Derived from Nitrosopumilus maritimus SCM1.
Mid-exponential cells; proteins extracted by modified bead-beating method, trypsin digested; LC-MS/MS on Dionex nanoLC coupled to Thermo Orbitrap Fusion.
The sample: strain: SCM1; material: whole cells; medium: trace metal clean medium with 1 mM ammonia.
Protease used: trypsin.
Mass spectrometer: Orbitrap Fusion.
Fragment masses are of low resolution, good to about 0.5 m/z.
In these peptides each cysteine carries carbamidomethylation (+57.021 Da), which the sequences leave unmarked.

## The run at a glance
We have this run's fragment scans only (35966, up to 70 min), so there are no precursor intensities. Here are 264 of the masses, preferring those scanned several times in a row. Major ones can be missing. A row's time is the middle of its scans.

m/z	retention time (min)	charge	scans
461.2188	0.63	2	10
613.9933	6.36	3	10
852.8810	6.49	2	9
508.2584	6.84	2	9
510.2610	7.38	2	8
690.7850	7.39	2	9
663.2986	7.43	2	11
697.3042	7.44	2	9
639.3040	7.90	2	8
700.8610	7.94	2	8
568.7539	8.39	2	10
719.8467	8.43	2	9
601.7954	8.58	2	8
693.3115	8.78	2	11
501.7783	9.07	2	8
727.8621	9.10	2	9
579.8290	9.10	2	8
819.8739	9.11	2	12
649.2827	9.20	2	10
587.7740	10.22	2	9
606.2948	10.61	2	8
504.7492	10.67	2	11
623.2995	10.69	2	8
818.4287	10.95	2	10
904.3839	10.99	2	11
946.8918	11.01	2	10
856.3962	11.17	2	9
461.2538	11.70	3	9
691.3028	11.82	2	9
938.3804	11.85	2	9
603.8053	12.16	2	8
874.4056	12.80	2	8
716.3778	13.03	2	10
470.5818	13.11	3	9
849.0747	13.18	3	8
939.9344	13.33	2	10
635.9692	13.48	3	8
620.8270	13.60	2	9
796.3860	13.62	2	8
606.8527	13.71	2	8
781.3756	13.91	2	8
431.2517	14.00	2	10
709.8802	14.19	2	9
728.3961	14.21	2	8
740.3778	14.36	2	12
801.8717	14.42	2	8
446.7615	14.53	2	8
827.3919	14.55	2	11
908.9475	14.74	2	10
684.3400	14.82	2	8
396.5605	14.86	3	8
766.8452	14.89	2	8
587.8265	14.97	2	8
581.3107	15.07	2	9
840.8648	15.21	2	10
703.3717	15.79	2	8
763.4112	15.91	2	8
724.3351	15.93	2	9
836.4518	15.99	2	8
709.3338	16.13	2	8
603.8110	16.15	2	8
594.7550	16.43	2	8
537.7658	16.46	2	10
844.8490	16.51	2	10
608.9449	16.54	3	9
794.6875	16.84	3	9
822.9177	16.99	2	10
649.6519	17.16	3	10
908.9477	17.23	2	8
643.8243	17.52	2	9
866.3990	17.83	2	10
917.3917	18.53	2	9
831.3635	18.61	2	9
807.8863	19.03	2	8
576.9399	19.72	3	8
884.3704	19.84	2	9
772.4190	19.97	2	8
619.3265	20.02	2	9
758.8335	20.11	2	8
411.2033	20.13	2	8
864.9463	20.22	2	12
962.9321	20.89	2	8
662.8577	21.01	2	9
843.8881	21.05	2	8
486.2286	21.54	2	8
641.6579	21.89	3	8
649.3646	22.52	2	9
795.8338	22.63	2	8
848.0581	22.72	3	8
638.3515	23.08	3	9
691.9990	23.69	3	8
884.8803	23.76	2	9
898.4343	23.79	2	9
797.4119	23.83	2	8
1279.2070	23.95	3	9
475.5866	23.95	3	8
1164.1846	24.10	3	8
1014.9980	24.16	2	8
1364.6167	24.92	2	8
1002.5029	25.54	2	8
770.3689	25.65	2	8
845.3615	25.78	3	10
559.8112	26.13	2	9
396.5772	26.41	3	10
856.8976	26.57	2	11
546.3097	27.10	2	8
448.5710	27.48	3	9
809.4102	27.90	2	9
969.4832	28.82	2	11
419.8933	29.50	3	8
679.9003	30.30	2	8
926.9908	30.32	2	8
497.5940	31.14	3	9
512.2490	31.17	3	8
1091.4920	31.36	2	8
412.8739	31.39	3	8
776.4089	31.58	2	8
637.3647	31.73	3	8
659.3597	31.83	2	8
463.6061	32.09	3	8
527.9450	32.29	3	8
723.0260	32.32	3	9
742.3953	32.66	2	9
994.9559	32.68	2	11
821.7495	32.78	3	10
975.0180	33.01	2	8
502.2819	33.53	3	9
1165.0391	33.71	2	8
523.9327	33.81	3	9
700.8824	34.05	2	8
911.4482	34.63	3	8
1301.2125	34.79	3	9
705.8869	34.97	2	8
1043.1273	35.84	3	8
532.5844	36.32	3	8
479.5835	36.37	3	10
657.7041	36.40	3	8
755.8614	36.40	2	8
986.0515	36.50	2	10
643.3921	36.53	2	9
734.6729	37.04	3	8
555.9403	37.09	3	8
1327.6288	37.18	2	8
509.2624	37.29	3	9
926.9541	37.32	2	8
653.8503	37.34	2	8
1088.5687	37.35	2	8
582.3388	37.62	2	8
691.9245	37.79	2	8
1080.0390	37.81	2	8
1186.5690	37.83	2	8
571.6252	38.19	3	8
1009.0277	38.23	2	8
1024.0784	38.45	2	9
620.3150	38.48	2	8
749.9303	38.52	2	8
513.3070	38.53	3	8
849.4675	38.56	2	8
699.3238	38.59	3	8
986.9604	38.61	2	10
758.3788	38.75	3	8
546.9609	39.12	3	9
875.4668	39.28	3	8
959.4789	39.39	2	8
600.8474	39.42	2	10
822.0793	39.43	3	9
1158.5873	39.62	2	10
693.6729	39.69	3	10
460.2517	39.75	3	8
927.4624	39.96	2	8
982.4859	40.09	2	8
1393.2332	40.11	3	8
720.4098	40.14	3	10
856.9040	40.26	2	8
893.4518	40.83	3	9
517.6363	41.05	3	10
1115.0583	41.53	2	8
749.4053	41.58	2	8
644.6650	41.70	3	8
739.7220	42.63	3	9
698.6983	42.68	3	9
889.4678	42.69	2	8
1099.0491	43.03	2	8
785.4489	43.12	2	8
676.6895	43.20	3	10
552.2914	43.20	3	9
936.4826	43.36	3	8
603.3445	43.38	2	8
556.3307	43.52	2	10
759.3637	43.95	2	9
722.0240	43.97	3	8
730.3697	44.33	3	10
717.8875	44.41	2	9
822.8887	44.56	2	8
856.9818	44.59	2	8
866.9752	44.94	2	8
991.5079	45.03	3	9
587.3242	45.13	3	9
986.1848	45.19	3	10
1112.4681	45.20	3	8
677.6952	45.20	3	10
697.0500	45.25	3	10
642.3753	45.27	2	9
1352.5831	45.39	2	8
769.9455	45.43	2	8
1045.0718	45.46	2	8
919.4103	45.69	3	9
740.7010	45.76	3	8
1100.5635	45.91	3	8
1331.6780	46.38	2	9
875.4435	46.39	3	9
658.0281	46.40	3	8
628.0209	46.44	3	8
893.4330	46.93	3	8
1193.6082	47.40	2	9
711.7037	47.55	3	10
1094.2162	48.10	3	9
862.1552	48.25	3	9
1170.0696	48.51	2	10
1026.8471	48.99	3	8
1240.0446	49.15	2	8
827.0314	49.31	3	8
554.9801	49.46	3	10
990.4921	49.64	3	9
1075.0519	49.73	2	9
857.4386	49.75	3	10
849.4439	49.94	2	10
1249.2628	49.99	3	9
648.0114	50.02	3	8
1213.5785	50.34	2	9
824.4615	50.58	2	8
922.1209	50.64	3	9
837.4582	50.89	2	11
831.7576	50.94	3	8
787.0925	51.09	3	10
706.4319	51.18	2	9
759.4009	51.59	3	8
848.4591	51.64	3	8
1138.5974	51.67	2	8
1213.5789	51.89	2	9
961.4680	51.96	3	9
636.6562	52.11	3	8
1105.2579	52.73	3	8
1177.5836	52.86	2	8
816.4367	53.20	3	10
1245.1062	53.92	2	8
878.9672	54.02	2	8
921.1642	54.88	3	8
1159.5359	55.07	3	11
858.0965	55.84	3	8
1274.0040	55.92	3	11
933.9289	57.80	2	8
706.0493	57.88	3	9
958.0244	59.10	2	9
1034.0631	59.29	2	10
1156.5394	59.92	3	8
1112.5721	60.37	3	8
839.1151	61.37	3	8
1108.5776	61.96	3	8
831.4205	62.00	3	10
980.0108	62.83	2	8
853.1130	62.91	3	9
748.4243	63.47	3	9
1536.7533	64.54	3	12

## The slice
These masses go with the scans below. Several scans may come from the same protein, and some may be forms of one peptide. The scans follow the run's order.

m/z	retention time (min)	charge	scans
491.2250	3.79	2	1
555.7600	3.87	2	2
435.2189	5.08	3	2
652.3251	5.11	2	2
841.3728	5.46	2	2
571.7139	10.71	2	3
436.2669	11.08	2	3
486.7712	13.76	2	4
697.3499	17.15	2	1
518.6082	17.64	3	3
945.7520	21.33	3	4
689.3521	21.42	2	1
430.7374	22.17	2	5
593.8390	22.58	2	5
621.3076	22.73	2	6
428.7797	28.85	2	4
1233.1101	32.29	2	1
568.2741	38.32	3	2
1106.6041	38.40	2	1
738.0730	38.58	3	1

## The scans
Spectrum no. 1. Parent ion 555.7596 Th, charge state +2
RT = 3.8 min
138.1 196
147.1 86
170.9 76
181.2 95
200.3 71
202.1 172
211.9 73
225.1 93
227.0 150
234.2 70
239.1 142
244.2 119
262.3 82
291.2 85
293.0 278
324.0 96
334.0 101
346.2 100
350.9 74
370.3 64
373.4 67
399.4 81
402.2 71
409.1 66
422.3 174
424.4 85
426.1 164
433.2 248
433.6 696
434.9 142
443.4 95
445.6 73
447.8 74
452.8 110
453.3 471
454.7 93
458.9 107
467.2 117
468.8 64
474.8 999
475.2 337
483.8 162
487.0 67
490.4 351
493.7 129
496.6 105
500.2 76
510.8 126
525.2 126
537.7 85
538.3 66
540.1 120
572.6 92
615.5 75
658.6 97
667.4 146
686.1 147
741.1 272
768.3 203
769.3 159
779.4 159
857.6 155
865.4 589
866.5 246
Assigned peaks:
147.1 → y1+
234.2 → y2+
422.3 → y4+
433.6 → y8++
474.8 → y9-H2O++
483.8 → y9++
667.4 → y6+
768.3 → y7+
865.4 → y8+
866.5 → y8+ iso1
Match: GSTPTMNSTSK (99%)
Source protein: Small ribosomal subunit protein uS5 (Nmar_0399, A9A596)

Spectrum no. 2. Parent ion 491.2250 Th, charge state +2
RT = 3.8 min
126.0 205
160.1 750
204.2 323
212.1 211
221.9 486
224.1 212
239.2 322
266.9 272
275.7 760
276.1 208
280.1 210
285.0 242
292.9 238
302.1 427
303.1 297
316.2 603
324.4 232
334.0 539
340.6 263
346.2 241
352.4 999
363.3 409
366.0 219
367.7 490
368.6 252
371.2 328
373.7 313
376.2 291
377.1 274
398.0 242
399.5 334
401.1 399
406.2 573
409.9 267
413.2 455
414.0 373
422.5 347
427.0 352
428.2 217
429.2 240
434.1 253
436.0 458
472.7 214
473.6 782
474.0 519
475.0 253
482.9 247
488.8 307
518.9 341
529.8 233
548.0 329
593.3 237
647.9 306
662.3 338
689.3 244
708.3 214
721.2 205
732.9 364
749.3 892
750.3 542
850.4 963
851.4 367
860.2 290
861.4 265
Assigned peaks:
276.1 → y2+
302.1 → b3-H2O+
346.2 → y3-NH3+
363.3 → y3+
434.1 → b4+
548.0 → y5+
662.3 → y6+
689.3 → b7-NH3+
749.3 → y7+
750.3 → y7+ iso1
850.4 → y8+
851.4 → y8+ iso1
Match: MTSNGQSTR (99%)
Source protein: Small ribosomal subunit protein uS5 (Nmar_0399, A9A596)

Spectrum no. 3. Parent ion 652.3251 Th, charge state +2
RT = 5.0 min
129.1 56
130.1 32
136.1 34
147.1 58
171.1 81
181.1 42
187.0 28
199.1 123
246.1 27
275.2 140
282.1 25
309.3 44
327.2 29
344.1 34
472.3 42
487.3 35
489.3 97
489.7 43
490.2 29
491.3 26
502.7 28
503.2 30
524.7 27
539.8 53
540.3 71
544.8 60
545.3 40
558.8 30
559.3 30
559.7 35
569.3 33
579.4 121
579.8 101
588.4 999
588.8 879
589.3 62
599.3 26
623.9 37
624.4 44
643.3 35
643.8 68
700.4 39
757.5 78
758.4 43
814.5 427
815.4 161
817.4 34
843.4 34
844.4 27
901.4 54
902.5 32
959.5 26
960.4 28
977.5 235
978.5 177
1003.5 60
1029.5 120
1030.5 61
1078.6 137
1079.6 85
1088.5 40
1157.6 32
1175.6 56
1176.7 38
Assigned peaks:
136.1 → imm. Y
147.1 → y1+
275.2 → y3+
309.3 → b4-H2O+
327.2 → b4+
472.3 → b5-H2O+
487.3 → y5+
489.3 → y10++
490.2 → b5+
539.8 → y11++
579.4 → b13++ or y12-H2O++
588.4 → y12++
623.9 → y13++
700.4 → y7+
757.5 → y8+
758.4 → y8+ iso1
814.5 → y9+
815.4 → y9+ iso1
817.4 → b9+
959.5 → y10-H2O+
960.4 → y10-NH3+
977.5 → y10+
978.5 → y10+ iso1
1029.5 → b11+
1030.5 → b11+ iso1
1078.6 → y11+
1079.6 → y11+ iso1
1157.6 → b13+
1175.6 → y12+
1176.7 → y12+ iso1
Match: GAPTYGGGRPDGAK (99%)
Source protein: Small ribosomal subunit protein uS5 (Nmar_0399, A9A596)

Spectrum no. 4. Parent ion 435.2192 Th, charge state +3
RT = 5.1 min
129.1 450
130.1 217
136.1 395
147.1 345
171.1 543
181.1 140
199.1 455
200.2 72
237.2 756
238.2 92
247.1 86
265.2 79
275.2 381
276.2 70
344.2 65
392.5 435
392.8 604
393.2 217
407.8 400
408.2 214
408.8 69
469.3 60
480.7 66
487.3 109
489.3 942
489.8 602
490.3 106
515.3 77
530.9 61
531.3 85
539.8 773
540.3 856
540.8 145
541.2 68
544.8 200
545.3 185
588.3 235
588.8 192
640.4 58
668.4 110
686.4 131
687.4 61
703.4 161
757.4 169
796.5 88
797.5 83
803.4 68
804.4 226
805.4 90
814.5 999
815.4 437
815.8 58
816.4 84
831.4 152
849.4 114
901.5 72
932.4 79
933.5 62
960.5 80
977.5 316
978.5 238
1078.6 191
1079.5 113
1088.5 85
Same neutral mass as scan 3, at another charge and at about the same time. The peaks in common include scan 3's y5+, y8+, y9+, y10+, y10++, y11+, y11++ and y12++.
Assigned peaks:
129.1 → b2+
136.1 → imm. Y
147.1 → y1+
275.2 → y3+
392.8 → y12+++
407.8 → y9++
469.3 → y5-H2O+
487.3 → y5+
489.3 → y10++
515.3 → b11++
530.9 → y11-H2O++
539.8 → y11++
588.3 → y12++
757.4 → y8+
814.5 → y9+
815.4 → y9+ iso1
977.5 → y10+
978.5 → y10+ iso1
1078.6 → y11+
1079.5 → y11+ iso1
Match: GAPTYGGGRPDGAK (99%)
Source protein: Small ribosomal subunit protein uS5 (Nmar_0399, A9A596)

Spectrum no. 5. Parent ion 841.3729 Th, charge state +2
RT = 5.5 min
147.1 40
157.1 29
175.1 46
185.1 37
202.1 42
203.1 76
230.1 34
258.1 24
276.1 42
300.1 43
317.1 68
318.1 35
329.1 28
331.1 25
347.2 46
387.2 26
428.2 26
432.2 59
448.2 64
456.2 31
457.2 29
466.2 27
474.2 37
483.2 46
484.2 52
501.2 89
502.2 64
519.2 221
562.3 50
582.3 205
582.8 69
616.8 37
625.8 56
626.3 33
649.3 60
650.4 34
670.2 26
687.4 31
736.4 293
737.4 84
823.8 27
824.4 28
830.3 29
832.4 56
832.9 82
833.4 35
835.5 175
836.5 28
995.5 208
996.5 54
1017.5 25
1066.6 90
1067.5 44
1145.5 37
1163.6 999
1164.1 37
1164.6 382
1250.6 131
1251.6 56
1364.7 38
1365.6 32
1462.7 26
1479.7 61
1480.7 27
Assigned peaks:
147.1 → y1+
175.1 → a2+
185.1 → b2-H2O+
203.1 → b2+
258.1 → y2-H2O+
276.1 → y2+
300.1 → b3-H2O+
318.1 → b3+
329.1 → y3-H2O+
347.2 → y3+
432.2 → b4+
448.2 → y4+
501.2 → b5-H2O+
519.2 → b5+
562.3 → y5+
582.3 → y11++
625.8 → y12++
649.3 → y6+
670.2 → b7-NH3+
687.4 → b7+
736.4 → y7+
737.4 → y7+ iso1
830.3 → b8-NH3+
832.4 → p-H2O++
835.5 → y8+
836.5 → y8+ iso1
995.5 → y9+
996.5 → y9+ iso1
1066.6 → y10+
1067.5 → y10+ iso1
1145.5 → y11-H2O+
1163.6 → y11+
1250.6 → y12+
1251.6 → y12+ iso1
1364.7 → y13+
1365.6 → y13+ iso1
1462.7 → y14-NH3+
1479.7 → y14+
1480.7 → y14+ iso1
Match: TTDNSPACVSSNTAEK (99%)
Source protein: Uncharacterized protein (Nmar_1149, A9A5P0)

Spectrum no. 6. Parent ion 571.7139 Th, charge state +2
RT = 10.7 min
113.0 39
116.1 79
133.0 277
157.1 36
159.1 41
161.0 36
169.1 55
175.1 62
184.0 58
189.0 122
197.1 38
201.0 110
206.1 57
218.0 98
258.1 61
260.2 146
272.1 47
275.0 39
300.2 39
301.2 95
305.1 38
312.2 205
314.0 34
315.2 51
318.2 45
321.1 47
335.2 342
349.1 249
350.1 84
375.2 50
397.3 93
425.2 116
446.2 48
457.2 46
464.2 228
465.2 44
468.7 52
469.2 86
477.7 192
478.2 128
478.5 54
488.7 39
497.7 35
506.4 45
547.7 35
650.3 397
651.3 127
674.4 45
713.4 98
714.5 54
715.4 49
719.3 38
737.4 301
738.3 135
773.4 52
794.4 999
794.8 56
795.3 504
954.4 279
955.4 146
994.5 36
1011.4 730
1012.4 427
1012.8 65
Assigned peaks:
157.1 → y1-H2O+
159.1 → imm. W
161.0 → a2+
175.1 → y1+
189.0 → b2+
318.2 → y2-NH3+
321.1 → a3+
335.2 → y2+
349.1 → b3+
350.1 → b3+ iso1
446.2 → y3-H2O+
464.2 → y3+
477.7 → y7++
506.4 → y8++
650.3 → y4+
651.3 → y4+ iso1
719.3 → y5-H2O+
737.4 → y5+
738.3 → y5+ iso1
794.4 → y6+
954.4 → y7+
955.4 → y7+ iso1
1011.4 → y8+
1012.4 → y8+ iso1
Match: MGCGSWECR (99%)
Source protein: Small ribosomal subunit protein uS5 (Nmar_0399, A9A596)

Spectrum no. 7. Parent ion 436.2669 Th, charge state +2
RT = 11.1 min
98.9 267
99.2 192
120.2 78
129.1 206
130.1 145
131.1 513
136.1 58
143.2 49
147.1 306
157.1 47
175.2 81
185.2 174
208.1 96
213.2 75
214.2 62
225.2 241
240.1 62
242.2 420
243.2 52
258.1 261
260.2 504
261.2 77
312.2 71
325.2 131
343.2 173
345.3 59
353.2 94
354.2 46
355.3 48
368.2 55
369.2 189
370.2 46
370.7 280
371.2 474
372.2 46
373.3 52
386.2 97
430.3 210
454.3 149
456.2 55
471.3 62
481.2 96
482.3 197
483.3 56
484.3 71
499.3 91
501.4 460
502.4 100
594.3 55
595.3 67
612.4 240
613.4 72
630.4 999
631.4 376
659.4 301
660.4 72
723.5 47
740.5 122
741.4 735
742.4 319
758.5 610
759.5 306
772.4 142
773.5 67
Assigned peaks:
129.1 → y1-H2O+
147.1 → y1+
225.2 → b2-NH3+
242.2 → b2+
260.2 → y2+
343.2 → a3+
353.2 → b3-H2O+
355.3 → y3-H2O+
371.2 → b3+
372.2 → b3+ iso1
373.3 → y3+
430.3 → y4+
471.3 → a5+
481.2 → b5-H2O+
482.3 → b5-NH3+
483.3 → b5-NH3+ iso1
484.3 → y5-NH3+
499.3 → b5+
501.4 → y5+
502.4 → y5+ iso1
594.3 → b6-H2O+
595.3 → b6-NH3+
612.4 → b6+ or y6-H2O+
630.4 → y6+
631.4 → y6+ iso1
740.5 → y7-H2O+
758.5 → y7+
759.5 → y7+ iso1
Match: IQEAGIIK (99%)
Source protein: Small ribosomal subunit protein uS5 (Nmar_0399, A9A596)

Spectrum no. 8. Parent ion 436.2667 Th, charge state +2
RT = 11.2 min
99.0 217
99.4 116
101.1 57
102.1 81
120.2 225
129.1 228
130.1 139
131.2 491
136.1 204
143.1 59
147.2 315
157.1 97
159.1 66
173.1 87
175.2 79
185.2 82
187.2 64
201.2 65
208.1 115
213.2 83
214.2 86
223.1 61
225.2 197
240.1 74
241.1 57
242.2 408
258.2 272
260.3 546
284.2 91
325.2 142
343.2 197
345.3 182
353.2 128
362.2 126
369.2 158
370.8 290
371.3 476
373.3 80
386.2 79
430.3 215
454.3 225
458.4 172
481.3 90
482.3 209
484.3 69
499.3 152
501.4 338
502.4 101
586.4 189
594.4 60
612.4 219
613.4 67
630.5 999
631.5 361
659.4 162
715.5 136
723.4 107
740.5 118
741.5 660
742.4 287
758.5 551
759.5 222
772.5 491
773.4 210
The same precursor as scan 7 and at about the same time. Recurring here: scan 7's b5+, y1+, y2+, y3+, y4+, y5+, y6+ and y7+.
Assigned peaks:
129.1 → y1-H2O+
147.2 → y1+
214.2 → a2+
225.2 → b2-NH3+
242.2 → b2+
260.3 → y2+
343.2 → a3+
353.2 → b3-H2O+
371.3 → b3+
373.3 → y3+
430.3 → y4+
481.3 → b5-H2O+
482.3 → b5-NH3+
484.3 → y5-NH3+
499.3 → b5+
501.4 → y5+
502.4 → y5+ iso1
594.4 → b6-H2O+
612.4 → b6+
630.5 → y6+
631.5 → y6+ iso1
740.5 → y7-H2O+
741.5 → y7-NH3+
742.4 → y7-NH3+ iso1
758.5 → y7+
759.5 → y7+ iso1
Match: IQEAGIIK (99%)
Source protein: Small ribosomal subunit protein uS5 (Nmar_0399, A9A596)

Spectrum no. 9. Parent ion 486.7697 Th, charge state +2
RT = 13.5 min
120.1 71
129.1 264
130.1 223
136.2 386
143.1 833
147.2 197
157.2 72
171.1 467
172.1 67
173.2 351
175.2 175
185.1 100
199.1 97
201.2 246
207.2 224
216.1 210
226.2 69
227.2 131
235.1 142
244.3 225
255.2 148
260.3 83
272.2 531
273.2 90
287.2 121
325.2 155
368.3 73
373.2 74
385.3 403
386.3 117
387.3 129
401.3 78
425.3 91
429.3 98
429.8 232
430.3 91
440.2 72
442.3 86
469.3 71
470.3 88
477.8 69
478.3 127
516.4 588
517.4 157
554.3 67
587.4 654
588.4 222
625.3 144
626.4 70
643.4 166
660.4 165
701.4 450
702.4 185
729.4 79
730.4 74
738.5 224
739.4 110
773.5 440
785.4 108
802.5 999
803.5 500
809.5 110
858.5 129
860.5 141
Assigned peaks:
143.1 → a2+
157.2 → y1-H2O+
171.1 → b2+
175.2 → y1+
244.3 → a3+
255.2 → y2-NH3+ or b3-NH3+
272.2 → y2+ or b3+
385.3 → y3+
429.3 → a5+
440.2 → b5-NH3+
477.8 → p-H2O++
516.4 → y4+
517.4 → y4+ iso1
587.4 → y5+
701.4 → y6+
702.4 → y6+ iso1
785.4 → y7-NH3+
802.5 → y7+
803.5 → y7+ iso1
Match: AVTNAMIPR (99%)
Source protein: Sodium/hydrogen exchanger (Nmar_0021, A9A512)

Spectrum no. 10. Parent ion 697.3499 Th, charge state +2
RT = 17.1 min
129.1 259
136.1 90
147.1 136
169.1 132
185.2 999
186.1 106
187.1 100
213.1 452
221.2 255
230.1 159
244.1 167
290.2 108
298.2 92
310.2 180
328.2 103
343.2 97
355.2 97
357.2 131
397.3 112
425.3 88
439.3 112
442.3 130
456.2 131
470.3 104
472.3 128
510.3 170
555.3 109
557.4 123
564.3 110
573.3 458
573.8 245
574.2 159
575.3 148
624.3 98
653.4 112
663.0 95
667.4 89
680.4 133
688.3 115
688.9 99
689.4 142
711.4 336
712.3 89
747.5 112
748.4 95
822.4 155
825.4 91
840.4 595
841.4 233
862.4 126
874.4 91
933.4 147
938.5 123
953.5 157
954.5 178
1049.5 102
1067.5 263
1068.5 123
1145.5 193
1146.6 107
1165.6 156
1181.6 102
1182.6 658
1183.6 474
Assigned peaks:
129.1 → y1-H2O+
147.1 → y1+
185.2 → a2+
213.1 → b2+
310.2 → b3-NH3+
439.3 → b4-NH3+
456.2 → b4+
680.4 → b6-H2O+
688.3 → p-H2O++
825.4 → y7+
938.5 → y8+
1049.5 → y9-H2O+
1067.5 → y9+
1068.5 → y9+ iso1
1181.6 → y10+
Match: LVNELETEATM[Oxidation]K (90%)
Source protein: Uncharacterized protein (Nmar_1305, A9A2G2)

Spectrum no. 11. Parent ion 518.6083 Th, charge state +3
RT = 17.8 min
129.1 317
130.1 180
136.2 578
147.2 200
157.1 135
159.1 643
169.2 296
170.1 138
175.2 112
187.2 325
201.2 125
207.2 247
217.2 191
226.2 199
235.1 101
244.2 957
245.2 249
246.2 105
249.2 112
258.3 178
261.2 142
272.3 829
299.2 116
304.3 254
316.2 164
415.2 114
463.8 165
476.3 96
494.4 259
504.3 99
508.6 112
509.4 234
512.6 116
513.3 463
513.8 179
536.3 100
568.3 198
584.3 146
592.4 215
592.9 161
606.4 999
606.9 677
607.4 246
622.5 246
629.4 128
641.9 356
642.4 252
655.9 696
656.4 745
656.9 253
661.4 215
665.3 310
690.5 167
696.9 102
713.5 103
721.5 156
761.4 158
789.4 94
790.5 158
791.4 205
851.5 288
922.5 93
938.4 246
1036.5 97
Assigned peaks:
129.1 → a1+ or y1-H2O+
147.2 → y1+
157.1 → b2++
159.1 → imm. W
226.2 → y2-H2O+
244.2 → y2+
463.8 → b7++
504.3 → b8-H2O++
508.6 → y8++
513.3 → b8++
606.4 → b9++
655.9 → b10++
Match: RREPEEEVWVPK (99%)
Source protein: Small ribosomal subunit protein uS5 (Nmar_0399, A9A596)

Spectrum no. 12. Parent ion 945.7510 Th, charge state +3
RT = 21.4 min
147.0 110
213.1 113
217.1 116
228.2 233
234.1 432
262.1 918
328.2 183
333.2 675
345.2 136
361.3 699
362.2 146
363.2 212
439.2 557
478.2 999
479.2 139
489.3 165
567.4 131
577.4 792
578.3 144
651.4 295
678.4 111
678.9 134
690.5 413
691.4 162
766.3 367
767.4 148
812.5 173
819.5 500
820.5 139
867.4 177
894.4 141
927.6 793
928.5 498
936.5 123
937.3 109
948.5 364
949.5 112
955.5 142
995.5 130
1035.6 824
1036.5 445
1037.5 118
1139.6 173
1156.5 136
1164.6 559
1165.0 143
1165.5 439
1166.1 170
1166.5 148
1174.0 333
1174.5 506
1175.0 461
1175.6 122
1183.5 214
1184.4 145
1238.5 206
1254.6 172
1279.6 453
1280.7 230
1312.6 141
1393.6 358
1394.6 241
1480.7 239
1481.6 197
Assigned peaks:
147.0 → y1+
217.1 → y2-NH3+
234.1 → y2+ or a3+
262.1 → b3+
345.2 → y3-H2O+
361.3 → b4+
362.2 → b4+ iso1
363.2 → y3+
478.2 → y4+
479.2 → y4+ iso1
489.3 → b5+
577.4 → y5+
578.3 → y5+ iso1
678.4 → b13++
690.5 → y6+
691.4 → y6+ iso1
812.5 → b8+
819.5 → y7+
820.5 → y7+ iso1
927.6 → b9+
928.5 → b9+ iso1
948.5 → y8+
949.5 → y8+ iso1
1035.6 → y9+
1036.5 → y9+ iso1
1139.6 → b11+
1164.6 → y10+
1165.0 → y21-H2O++
1174.0 → y21++
1238.5 → y22++
1254.6 → b12+
1279.6 → y11+
1280.7 → y11+ iso1
1393.6 → y12+
1394.6 → y12+ iso1
1480.7 → y13+
1481.6 → y13+ iso1
Match: GGFVKPPEDPDDTSNDESEEIVDESK (99%)
Source protein: Sodium/hydrogen exchanger (Nmar_0021, A9A512)

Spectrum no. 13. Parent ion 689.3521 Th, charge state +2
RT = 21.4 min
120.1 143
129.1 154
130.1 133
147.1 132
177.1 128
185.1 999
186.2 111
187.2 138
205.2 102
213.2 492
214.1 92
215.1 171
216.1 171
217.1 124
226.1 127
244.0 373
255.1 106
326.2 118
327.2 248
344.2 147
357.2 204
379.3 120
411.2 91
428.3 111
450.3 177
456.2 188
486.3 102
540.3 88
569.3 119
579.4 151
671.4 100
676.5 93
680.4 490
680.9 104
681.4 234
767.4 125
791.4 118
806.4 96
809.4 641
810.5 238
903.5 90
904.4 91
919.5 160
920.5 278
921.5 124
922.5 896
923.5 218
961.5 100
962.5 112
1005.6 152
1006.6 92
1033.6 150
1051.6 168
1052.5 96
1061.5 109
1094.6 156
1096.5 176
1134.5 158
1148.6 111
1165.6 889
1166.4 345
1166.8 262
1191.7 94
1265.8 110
Relative to scan 10, the neutral mass is about 16.00 Da lighter. Recurring here: scan 10's b2+, b4+ and y1+. Shifted by that mass: scan 10's y7+ to 809.4, y8+ to 922.5, y9+ to 1051.6, y10+ to 1165.6.
Assigned peaks:
129.1 → y1-H2O+
147.1 → y1+
185.1 → a2+
213.2 → b2+
327.2 → b3+
379.3 → y3+
428.3 → a4+
450.3 → y4+
456.2 → b4+
569.3 → b5+
579.4 → y5+
791.4 → y7-H2O+
809.4 → y7+
810.5 → y7+ iso1
904.4 → y8-H2O+
922.5 → y8+
923.5 → y8+ iso1
1051.6 → y9+
1052.5 → y9+ iso1
1148.6 → y10-NH3+
1165.6 → y10+
1166.4 → y10+ iso1
Match: LVNELETEATMK (99%)
Source protein: Uncharacterized protein (Nmar_1305, A9A2G2)

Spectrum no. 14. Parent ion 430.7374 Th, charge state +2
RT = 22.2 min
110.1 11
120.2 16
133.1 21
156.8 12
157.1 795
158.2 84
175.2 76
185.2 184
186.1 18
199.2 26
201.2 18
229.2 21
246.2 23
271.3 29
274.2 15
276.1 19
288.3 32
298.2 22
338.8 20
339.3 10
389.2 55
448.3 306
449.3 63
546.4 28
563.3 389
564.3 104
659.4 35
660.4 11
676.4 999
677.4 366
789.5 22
Assigned peaks:
157.1 → a2+
175.2 → y1+
185.2 → b2+
271.3 → y2-NH3+
288.3 → y2+
298.2 → b3+
338.8 → y5++
448.3 → y3+
449.3 → y3+ iso1
546.4 → y4-NH3+
563.3 → y4+
564.3 → y4+ iso1
659.4 → y5-NH3+
660.4 → y5-NH3+ iso1
676.4 → y5+
677.4 → y5+ iso1
789.5 → y6+
Match: AILDCLR (99%)
Source protein: Small ribosomal subunit protein uS5 (Nmar_0399, A9A596)

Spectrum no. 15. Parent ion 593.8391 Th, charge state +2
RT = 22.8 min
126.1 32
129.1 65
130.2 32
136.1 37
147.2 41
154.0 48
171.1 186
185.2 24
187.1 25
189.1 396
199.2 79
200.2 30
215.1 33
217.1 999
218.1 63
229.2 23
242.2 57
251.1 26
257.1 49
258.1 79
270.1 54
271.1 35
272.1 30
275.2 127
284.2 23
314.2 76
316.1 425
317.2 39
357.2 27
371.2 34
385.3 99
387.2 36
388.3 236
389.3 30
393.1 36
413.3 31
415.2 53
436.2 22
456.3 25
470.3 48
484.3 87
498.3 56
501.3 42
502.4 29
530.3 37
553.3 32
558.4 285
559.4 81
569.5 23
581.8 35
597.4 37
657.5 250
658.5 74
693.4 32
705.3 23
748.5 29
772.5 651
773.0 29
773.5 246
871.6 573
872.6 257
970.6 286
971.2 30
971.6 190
Assigned peaks:
129.1 → y1-H2O+
147.2 → y1+
189.1 → a2+
199.2 → b2-H2O+
217.1 → b2+
275.2 → y2+
316.1 → b3+
387.2 → a4+
388.3 → y3+
389.3 → y3+ iso1
415.2 → b4+
484.3 → y4-NH3+
530.3 → b5+
558.4 → y5+
559.4 → y5+ iso1
657.5 → y6+
658.5 → y6+ iso1
772.5 → y7+
871.6 → y8+
872.6 → y8+ iso1
970.6 → y9+
Match: SEVVDVGIIQK (99%)
Source protein: Small ribosomal subunit protein uS5 (Nmar_0399, A9A596)

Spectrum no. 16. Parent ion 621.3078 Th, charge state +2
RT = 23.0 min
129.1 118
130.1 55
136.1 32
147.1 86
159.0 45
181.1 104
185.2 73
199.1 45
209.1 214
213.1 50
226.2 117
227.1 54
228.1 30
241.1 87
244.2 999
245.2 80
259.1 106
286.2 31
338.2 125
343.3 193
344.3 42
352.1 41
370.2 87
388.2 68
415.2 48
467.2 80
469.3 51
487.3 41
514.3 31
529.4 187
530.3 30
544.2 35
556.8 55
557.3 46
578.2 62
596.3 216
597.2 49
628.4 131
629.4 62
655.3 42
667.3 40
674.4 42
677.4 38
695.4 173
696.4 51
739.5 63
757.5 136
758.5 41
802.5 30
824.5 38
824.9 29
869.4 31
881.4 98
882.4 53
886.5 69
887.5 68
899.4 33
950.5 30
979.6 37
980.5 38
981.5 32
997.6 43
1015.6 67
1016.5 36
Assigned peaks:
129.1 → y1-H2O+
147.1 → y1+
199.1 → a2+
209.1 → b2-H2O+
226.2 → y2-H2O+
244.2 → y2+
338.2 → b3-H2O+
343.3 → y3+
467.2 → b4-H2O+
529.4 → y4+
530.3 → y4+ iso1
556.8 → y9++
596.3 → b5-H2O+
597.2 → b5-H2O+ iso1
628.4 → y5+
629.4 → y5+ iso1
695.4 → b6-H2O+
696.4 → b6-H2O+ iso1
739.5 → y6-H2O+
757.5 → y6+
758.5 → y6+ iso1
881.4 → b7-H2O+
882.4 → b7-H2O+ iso1
886.5 → y7+
899.4 → b7+
980.5 → b8-H2O+
997.6 → y8-H2O+
1015.6 → y8+
1016.5 → y8+ iso1
Match: EPEEEVWVPK (99%)
Source protein: Small ribosomal subunit protein uS5 (Nmar_0399, A9A596)

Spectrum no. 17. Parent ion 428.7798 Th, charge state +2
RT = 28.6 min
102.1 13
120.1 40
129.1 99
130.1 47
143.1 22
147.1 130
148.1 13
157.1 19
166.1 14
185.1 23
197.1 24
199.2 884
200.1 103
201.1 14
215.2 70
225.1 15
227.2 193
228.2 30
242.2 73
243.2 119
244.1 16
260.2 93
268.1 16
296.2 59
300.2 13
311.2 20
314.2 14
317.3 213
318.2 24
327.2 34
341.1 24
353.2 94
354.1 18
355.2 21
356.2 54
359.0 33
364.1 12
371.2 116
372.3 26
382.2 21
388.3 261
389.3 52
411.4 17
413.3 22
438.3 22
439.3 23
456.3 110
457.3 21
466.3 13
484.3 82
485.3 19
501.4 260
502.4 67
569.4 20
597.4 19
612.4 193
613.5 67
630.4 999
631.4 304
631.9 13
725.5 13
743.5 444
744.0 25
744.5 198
Assigned peaks:
129.1 → y1-H2O+
147.1 → y1+
199.2 → a2+
227.2 → b2+
243.2 → y2-NH3+
260.2 → y2+
317.3 → y3+
356.2 → b3+
371.2 → y4-NH3+
388.3 → y4+
389.3 → y4+ iso1
484.3 → y5-NH3+
485.3 → y5-NH3+ iso1
501.4 → y5+
502.4 → y5+ iso1
597.4 → b6+
612.4 → y6-H2O+
630.4 → y6+
631.4 → y6+ iso1
743.5 → y7+
Match: LLELAGLK (90%) or LLEIGLAK (5%)
More than one peptide fits the precursor and some of the fragments.
Source protein: Small ribosomal subunit protein uS5 (Nmar_0399, A9A596)

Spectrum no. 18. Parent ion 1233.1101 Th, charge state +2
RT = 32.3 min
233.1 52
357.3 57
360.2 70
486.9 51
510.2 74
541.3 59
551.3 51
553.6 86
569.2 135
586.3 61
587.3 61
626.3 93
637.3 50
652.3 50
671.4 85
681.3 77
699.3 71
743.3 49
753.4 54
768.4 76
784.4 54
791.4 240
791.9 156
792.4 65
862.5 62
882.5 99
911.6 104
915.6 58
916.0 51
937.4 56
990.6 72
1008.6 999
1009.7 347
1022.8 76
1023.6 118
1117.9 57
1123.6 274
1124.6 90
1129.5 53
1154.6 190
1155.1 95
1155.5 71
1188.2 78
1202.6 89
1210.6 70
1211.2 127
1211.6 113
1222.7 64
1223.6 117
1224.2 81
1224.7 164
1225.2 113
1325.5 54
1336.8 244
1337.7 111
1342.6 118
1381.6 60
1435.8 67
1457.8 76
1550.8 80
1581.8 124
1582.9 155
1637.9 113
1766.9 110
Assigned peaks:
541.3 → y5+
553.6 → y11-H2O++
569.2 → b5-NH3+
586.3 → b5+
671.4 → a6+
681.3 → b6-H2O+
699.3 → b6+
911.6 → y9+
915.6 → b8+
990.6 → y10-H2O+
1008.6 → y10+
1009.7 → y10+ iso1
1123.6 → y11+
1124.6 → y11+ iso1
1129.5 → b10+
1222.7 → y12+
1224.2 → p-H2O++
1325.5 → b12-NH3+
1336.8 → y13+
1337.7 → y13+ iso1
1342.6 → b12+
1435.8 → y14+
1457.8 → b13+
1550.8 → y15+
1637.9 → y16+
1766.9 → y17+
Match: LENDNLESDVNVDPPASDLAPLK (99%)
Source protein: Uncharacterized protein (Nmar_1149, A9A5P0)

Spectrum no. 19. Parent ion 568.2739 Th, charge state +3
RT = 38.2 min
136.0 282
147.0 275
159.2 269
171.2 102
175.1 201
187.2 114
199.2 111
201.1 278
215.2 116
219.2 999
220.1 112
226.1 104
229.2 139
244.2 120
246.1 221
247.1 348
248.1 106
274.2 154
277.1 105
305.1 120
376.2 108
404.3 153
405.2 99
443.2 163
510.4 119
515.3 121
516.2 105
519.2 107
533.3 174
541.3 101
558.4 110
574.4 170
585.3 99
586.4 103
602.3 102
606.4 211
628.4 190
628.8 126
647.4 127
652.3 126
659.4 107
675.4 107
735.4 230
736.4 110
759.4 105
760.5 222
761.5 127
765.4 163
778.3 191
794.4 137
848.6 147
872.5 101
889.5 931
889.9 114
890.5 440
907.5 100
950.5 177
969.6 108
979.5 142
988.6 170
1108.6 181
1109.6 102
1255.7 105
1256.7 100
Assigned peaks:
147.0 → y1+ or a2+
175.1 → b2+
376.2 → y3+
606.4 → y5+
628.4 → y10++
735.4 → y6+
736.4 → y6+ iso1
979.5 → y8+
1108.6 → y9+
1109.6 → y9+ iso1
1255.7 → y10+
1256.7 → y10+ iso1
Match: SSCIFEMIEETTKK (90%)
Source protein: Riboflavin synthase (Nmar_1617, A9A635)

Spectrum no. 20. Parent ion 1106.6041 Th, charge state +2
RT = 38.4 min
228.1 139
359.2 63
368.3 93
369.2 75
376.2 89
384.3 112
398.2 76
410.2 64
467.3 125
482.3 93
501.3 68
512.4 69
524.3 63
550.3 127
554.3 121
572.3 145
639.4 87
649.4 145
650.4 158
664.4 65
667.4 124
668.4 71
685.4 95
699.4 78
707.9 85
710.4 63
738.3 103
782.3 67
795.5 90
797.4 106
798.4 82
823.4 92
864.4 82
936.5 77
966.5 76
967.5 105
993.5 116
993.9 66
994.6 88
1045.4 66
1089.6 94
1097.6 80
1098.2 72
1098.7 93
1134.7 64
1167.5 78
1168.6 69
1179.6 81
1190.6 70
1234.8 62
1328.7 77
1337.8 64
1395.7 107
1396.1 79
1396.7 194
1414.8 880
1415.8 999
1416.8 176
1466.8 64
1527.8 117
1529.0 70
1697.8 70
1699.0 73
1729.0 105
Assigned peaks:
228.1 → b2+
359.2 → y3-NH3+
368.3 → b4-H2O+
376.2 → y3+
467.3 → b5-H2O+
554.3 → b6-H2O+
572.3 → b6+
650.4 → y11-H2O++
667.4 → b7-H2O+
685.4 → b7+
707.9 → y12++
738.3 → y6+
864.4 → y15++
966.5 → y8+
1097.6 → p-H2O++
1396.7 → y12-H2O+
1414.8 → y12+
1527.8 → y13+
1529.0 → y13+ iso1
Match: NLASVSLIPHTIEVTNFQTK (90%)
Source protein: Riboflavin synthase (Nmar_1617, A9A635)

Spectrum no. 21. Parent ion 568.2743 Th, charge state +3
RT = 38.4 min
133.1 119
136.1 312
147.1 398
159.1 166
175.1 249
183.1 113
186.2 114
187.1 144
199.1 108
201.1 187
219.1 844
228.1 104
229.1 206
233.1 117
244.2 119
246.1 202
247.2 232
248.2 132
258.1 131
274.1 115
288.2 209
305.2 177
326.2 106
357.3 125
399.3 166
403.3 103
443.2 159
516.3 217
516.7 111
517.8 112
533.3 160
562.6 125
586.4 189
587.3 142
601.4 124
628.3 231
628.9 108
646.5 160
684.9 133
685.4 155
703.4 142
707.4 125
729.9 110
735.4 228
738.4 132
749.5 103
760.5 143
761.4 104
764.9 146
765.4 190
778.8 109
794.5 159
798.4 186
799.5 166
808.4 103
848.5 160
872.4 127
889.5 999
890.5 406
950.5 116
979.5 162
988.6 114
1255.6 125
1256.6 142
The same precursor as scan 19 and at about the same time. Shared peaks include scan 19's b2+, y6+, y8+, y10+ and y10++.
Assigned peaks:
147.1 → y1+ or a2+
175.1 → b2+
562.6 → p-H2O+++
628.3 → y10++
684.9 → y11++
735.4 → y6+
764.9 → y12++
778.8 → b13++
808.4 → y13++
848.5 → y7+
979.5 → y8+
1255.6 → y10+
Match: SSCIFEMIEETTKK (99%)
Source protein: Riboflavin synthase (Nmar_1617, A9A635)

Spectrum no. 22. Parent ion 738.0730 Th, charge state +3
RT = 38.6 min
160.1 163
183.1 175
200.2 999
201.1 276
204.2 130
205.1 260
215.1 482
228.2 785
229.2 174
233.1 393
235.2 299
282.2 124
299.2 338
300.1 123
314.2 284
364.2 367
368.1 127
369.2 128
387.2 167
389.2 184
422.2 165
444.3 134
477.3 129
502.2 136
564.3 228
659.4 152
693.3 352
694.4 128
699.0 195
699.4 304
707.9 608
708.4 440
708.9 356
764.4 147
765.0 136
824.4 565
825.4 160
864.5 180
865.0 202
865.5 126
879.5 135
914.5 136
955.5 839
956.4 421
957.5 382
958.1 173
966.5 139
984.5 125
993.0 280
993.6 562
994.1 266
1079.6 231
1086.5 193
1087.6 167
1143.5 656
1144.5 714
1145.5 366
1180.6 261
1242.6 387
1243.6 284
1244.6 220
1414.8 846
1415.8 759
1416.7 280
Same neutral mass as scan 20, in a different charge state and at about the same time. The peaks in common include scan 20's b2+, y8+, y12+ and y12++.
Assigned peaks:
200.2 → a2+
228.2 → b2+
282.2 → b3-NH3+
299.2 → b3+
368.1 → b4-H2O+
369.2 → b4-NH3+
659.4 → y11++
699.0 → y12-H2O++
707.9 → y12++
764.4 → y13++
865.0 → y15++
966.5 → y8+
993.0 → y18++
1079.6 → y9+
1180.6 → y10+
1414.8 → y12+
1415.8 → y12+ iso1
Match: NLASVSLIPHTIEVTNFQTK (99%)
Source protein: Riboflavin synthase (Nmar_1617, A9A635)

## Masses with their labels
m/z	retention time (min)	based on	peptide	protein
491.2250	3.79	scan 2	MTSNGQSTR	Small ribosomal subunit protein uS5 (A9A596)
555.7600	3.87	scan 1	GSTPTMNSTSK	Small ribosomal subunit protein uS5 (A9A596)
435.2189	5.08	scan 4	GAPTYGGGRPDGAK	Small ribosomal subunit protein uS5 (A9A596)
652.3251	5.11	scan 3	GAPTYGGGRPDGAK	Small ribosomal subunit protein uS5 (A9A596)
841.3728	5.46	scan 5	TTDNSPACVSSNTAEK	Uncharacterized protein (A9A5P0)
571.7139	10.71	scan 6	MGCGSWECR	Small ribosomal subunit protein uS5 (A9A596)
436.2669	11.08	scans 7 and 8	IQEAGIIK	Small ribosomal subunit protein uS5 (A9A596)
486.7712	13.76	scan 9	AVTNAMIPR	Sodium/hydrogen exchanger (A9A512)
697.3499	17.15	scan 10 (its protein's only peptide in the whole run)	LVNELETEATM[Oxidation]K	Uncharacterized protein (A9A2G2) (rests on one peptide)
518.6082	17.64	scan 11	RREPEEEVWVPK	Small ribosomal subunit protein uS5 (A9A596)
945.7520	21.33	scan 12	GGFVKPPEDPDDTSNDESEEIVDESK	Sodium/hydrogen exchanger (A9A512)
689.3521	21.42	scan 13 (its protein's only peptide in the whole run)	LVNELETEATMK	Uncharacterized protein (A9A2G2) (rests on one peptide)
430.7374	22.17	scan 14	AILDCLR	Small ribosomal subunit protein uS5 (A9A596)
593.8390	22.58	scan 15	SEVVDVGIIQK	Small ribosomal subunit protein uS5 (A9A596)
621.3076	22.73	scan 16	EPEEEVWVPK	Small ribosomal subunit protein uS5 (A9A596)
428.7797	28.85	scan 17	LLELAGLK	Small ribosomal subunit protein uS5 (A9A596)
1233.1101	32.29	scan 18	LENDNLESDVNVDPPASDLAPLK	Uncharacterized protein (A9A5P0)
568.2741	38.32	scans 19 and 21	SSCIFEMIEETTKK	Riboflavin synthase (A9A635)
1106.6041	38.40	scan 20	NLASVSLIPHTIEVTNFQTK	Riboflavin synthase (A9A635)
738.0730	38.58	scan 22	NLASVSLIPHTIEVTNFQTK	Riboflavin synthase (A9A635)

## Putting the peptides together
- Scans 1, 2, 3, 4, 6, 7, 8, 11, 14, 15, 16 and 17: 10 peptides of Small ribosomal subunit protein uS5 (Nmar_0399, A9A596). These scans cover residues 17-30, 38-49, 74-81, 89-108, 152-160, 200-207 and 215-232 of its 238 residues.
- Scans 5 and 18: 2 peptides of Uncharacterized protein (Nmar_1149, A9A5P0). These scans cover residues 160-182 and 205-220 of its 229 residues.
- Scans 9 and 12: 2 peptides of Sodium/hydrogen exchanger (Nmar_0021, A9A512). These scans cover residues 384-392 and 447-472 of its 484 residues.
- Scans 19, 20, 21 and 22: 2 peptides of Riboflavin synthase (Nmar_1617, A9A635). These scans cover residues 62-75 and 159-178 of its 197 residues.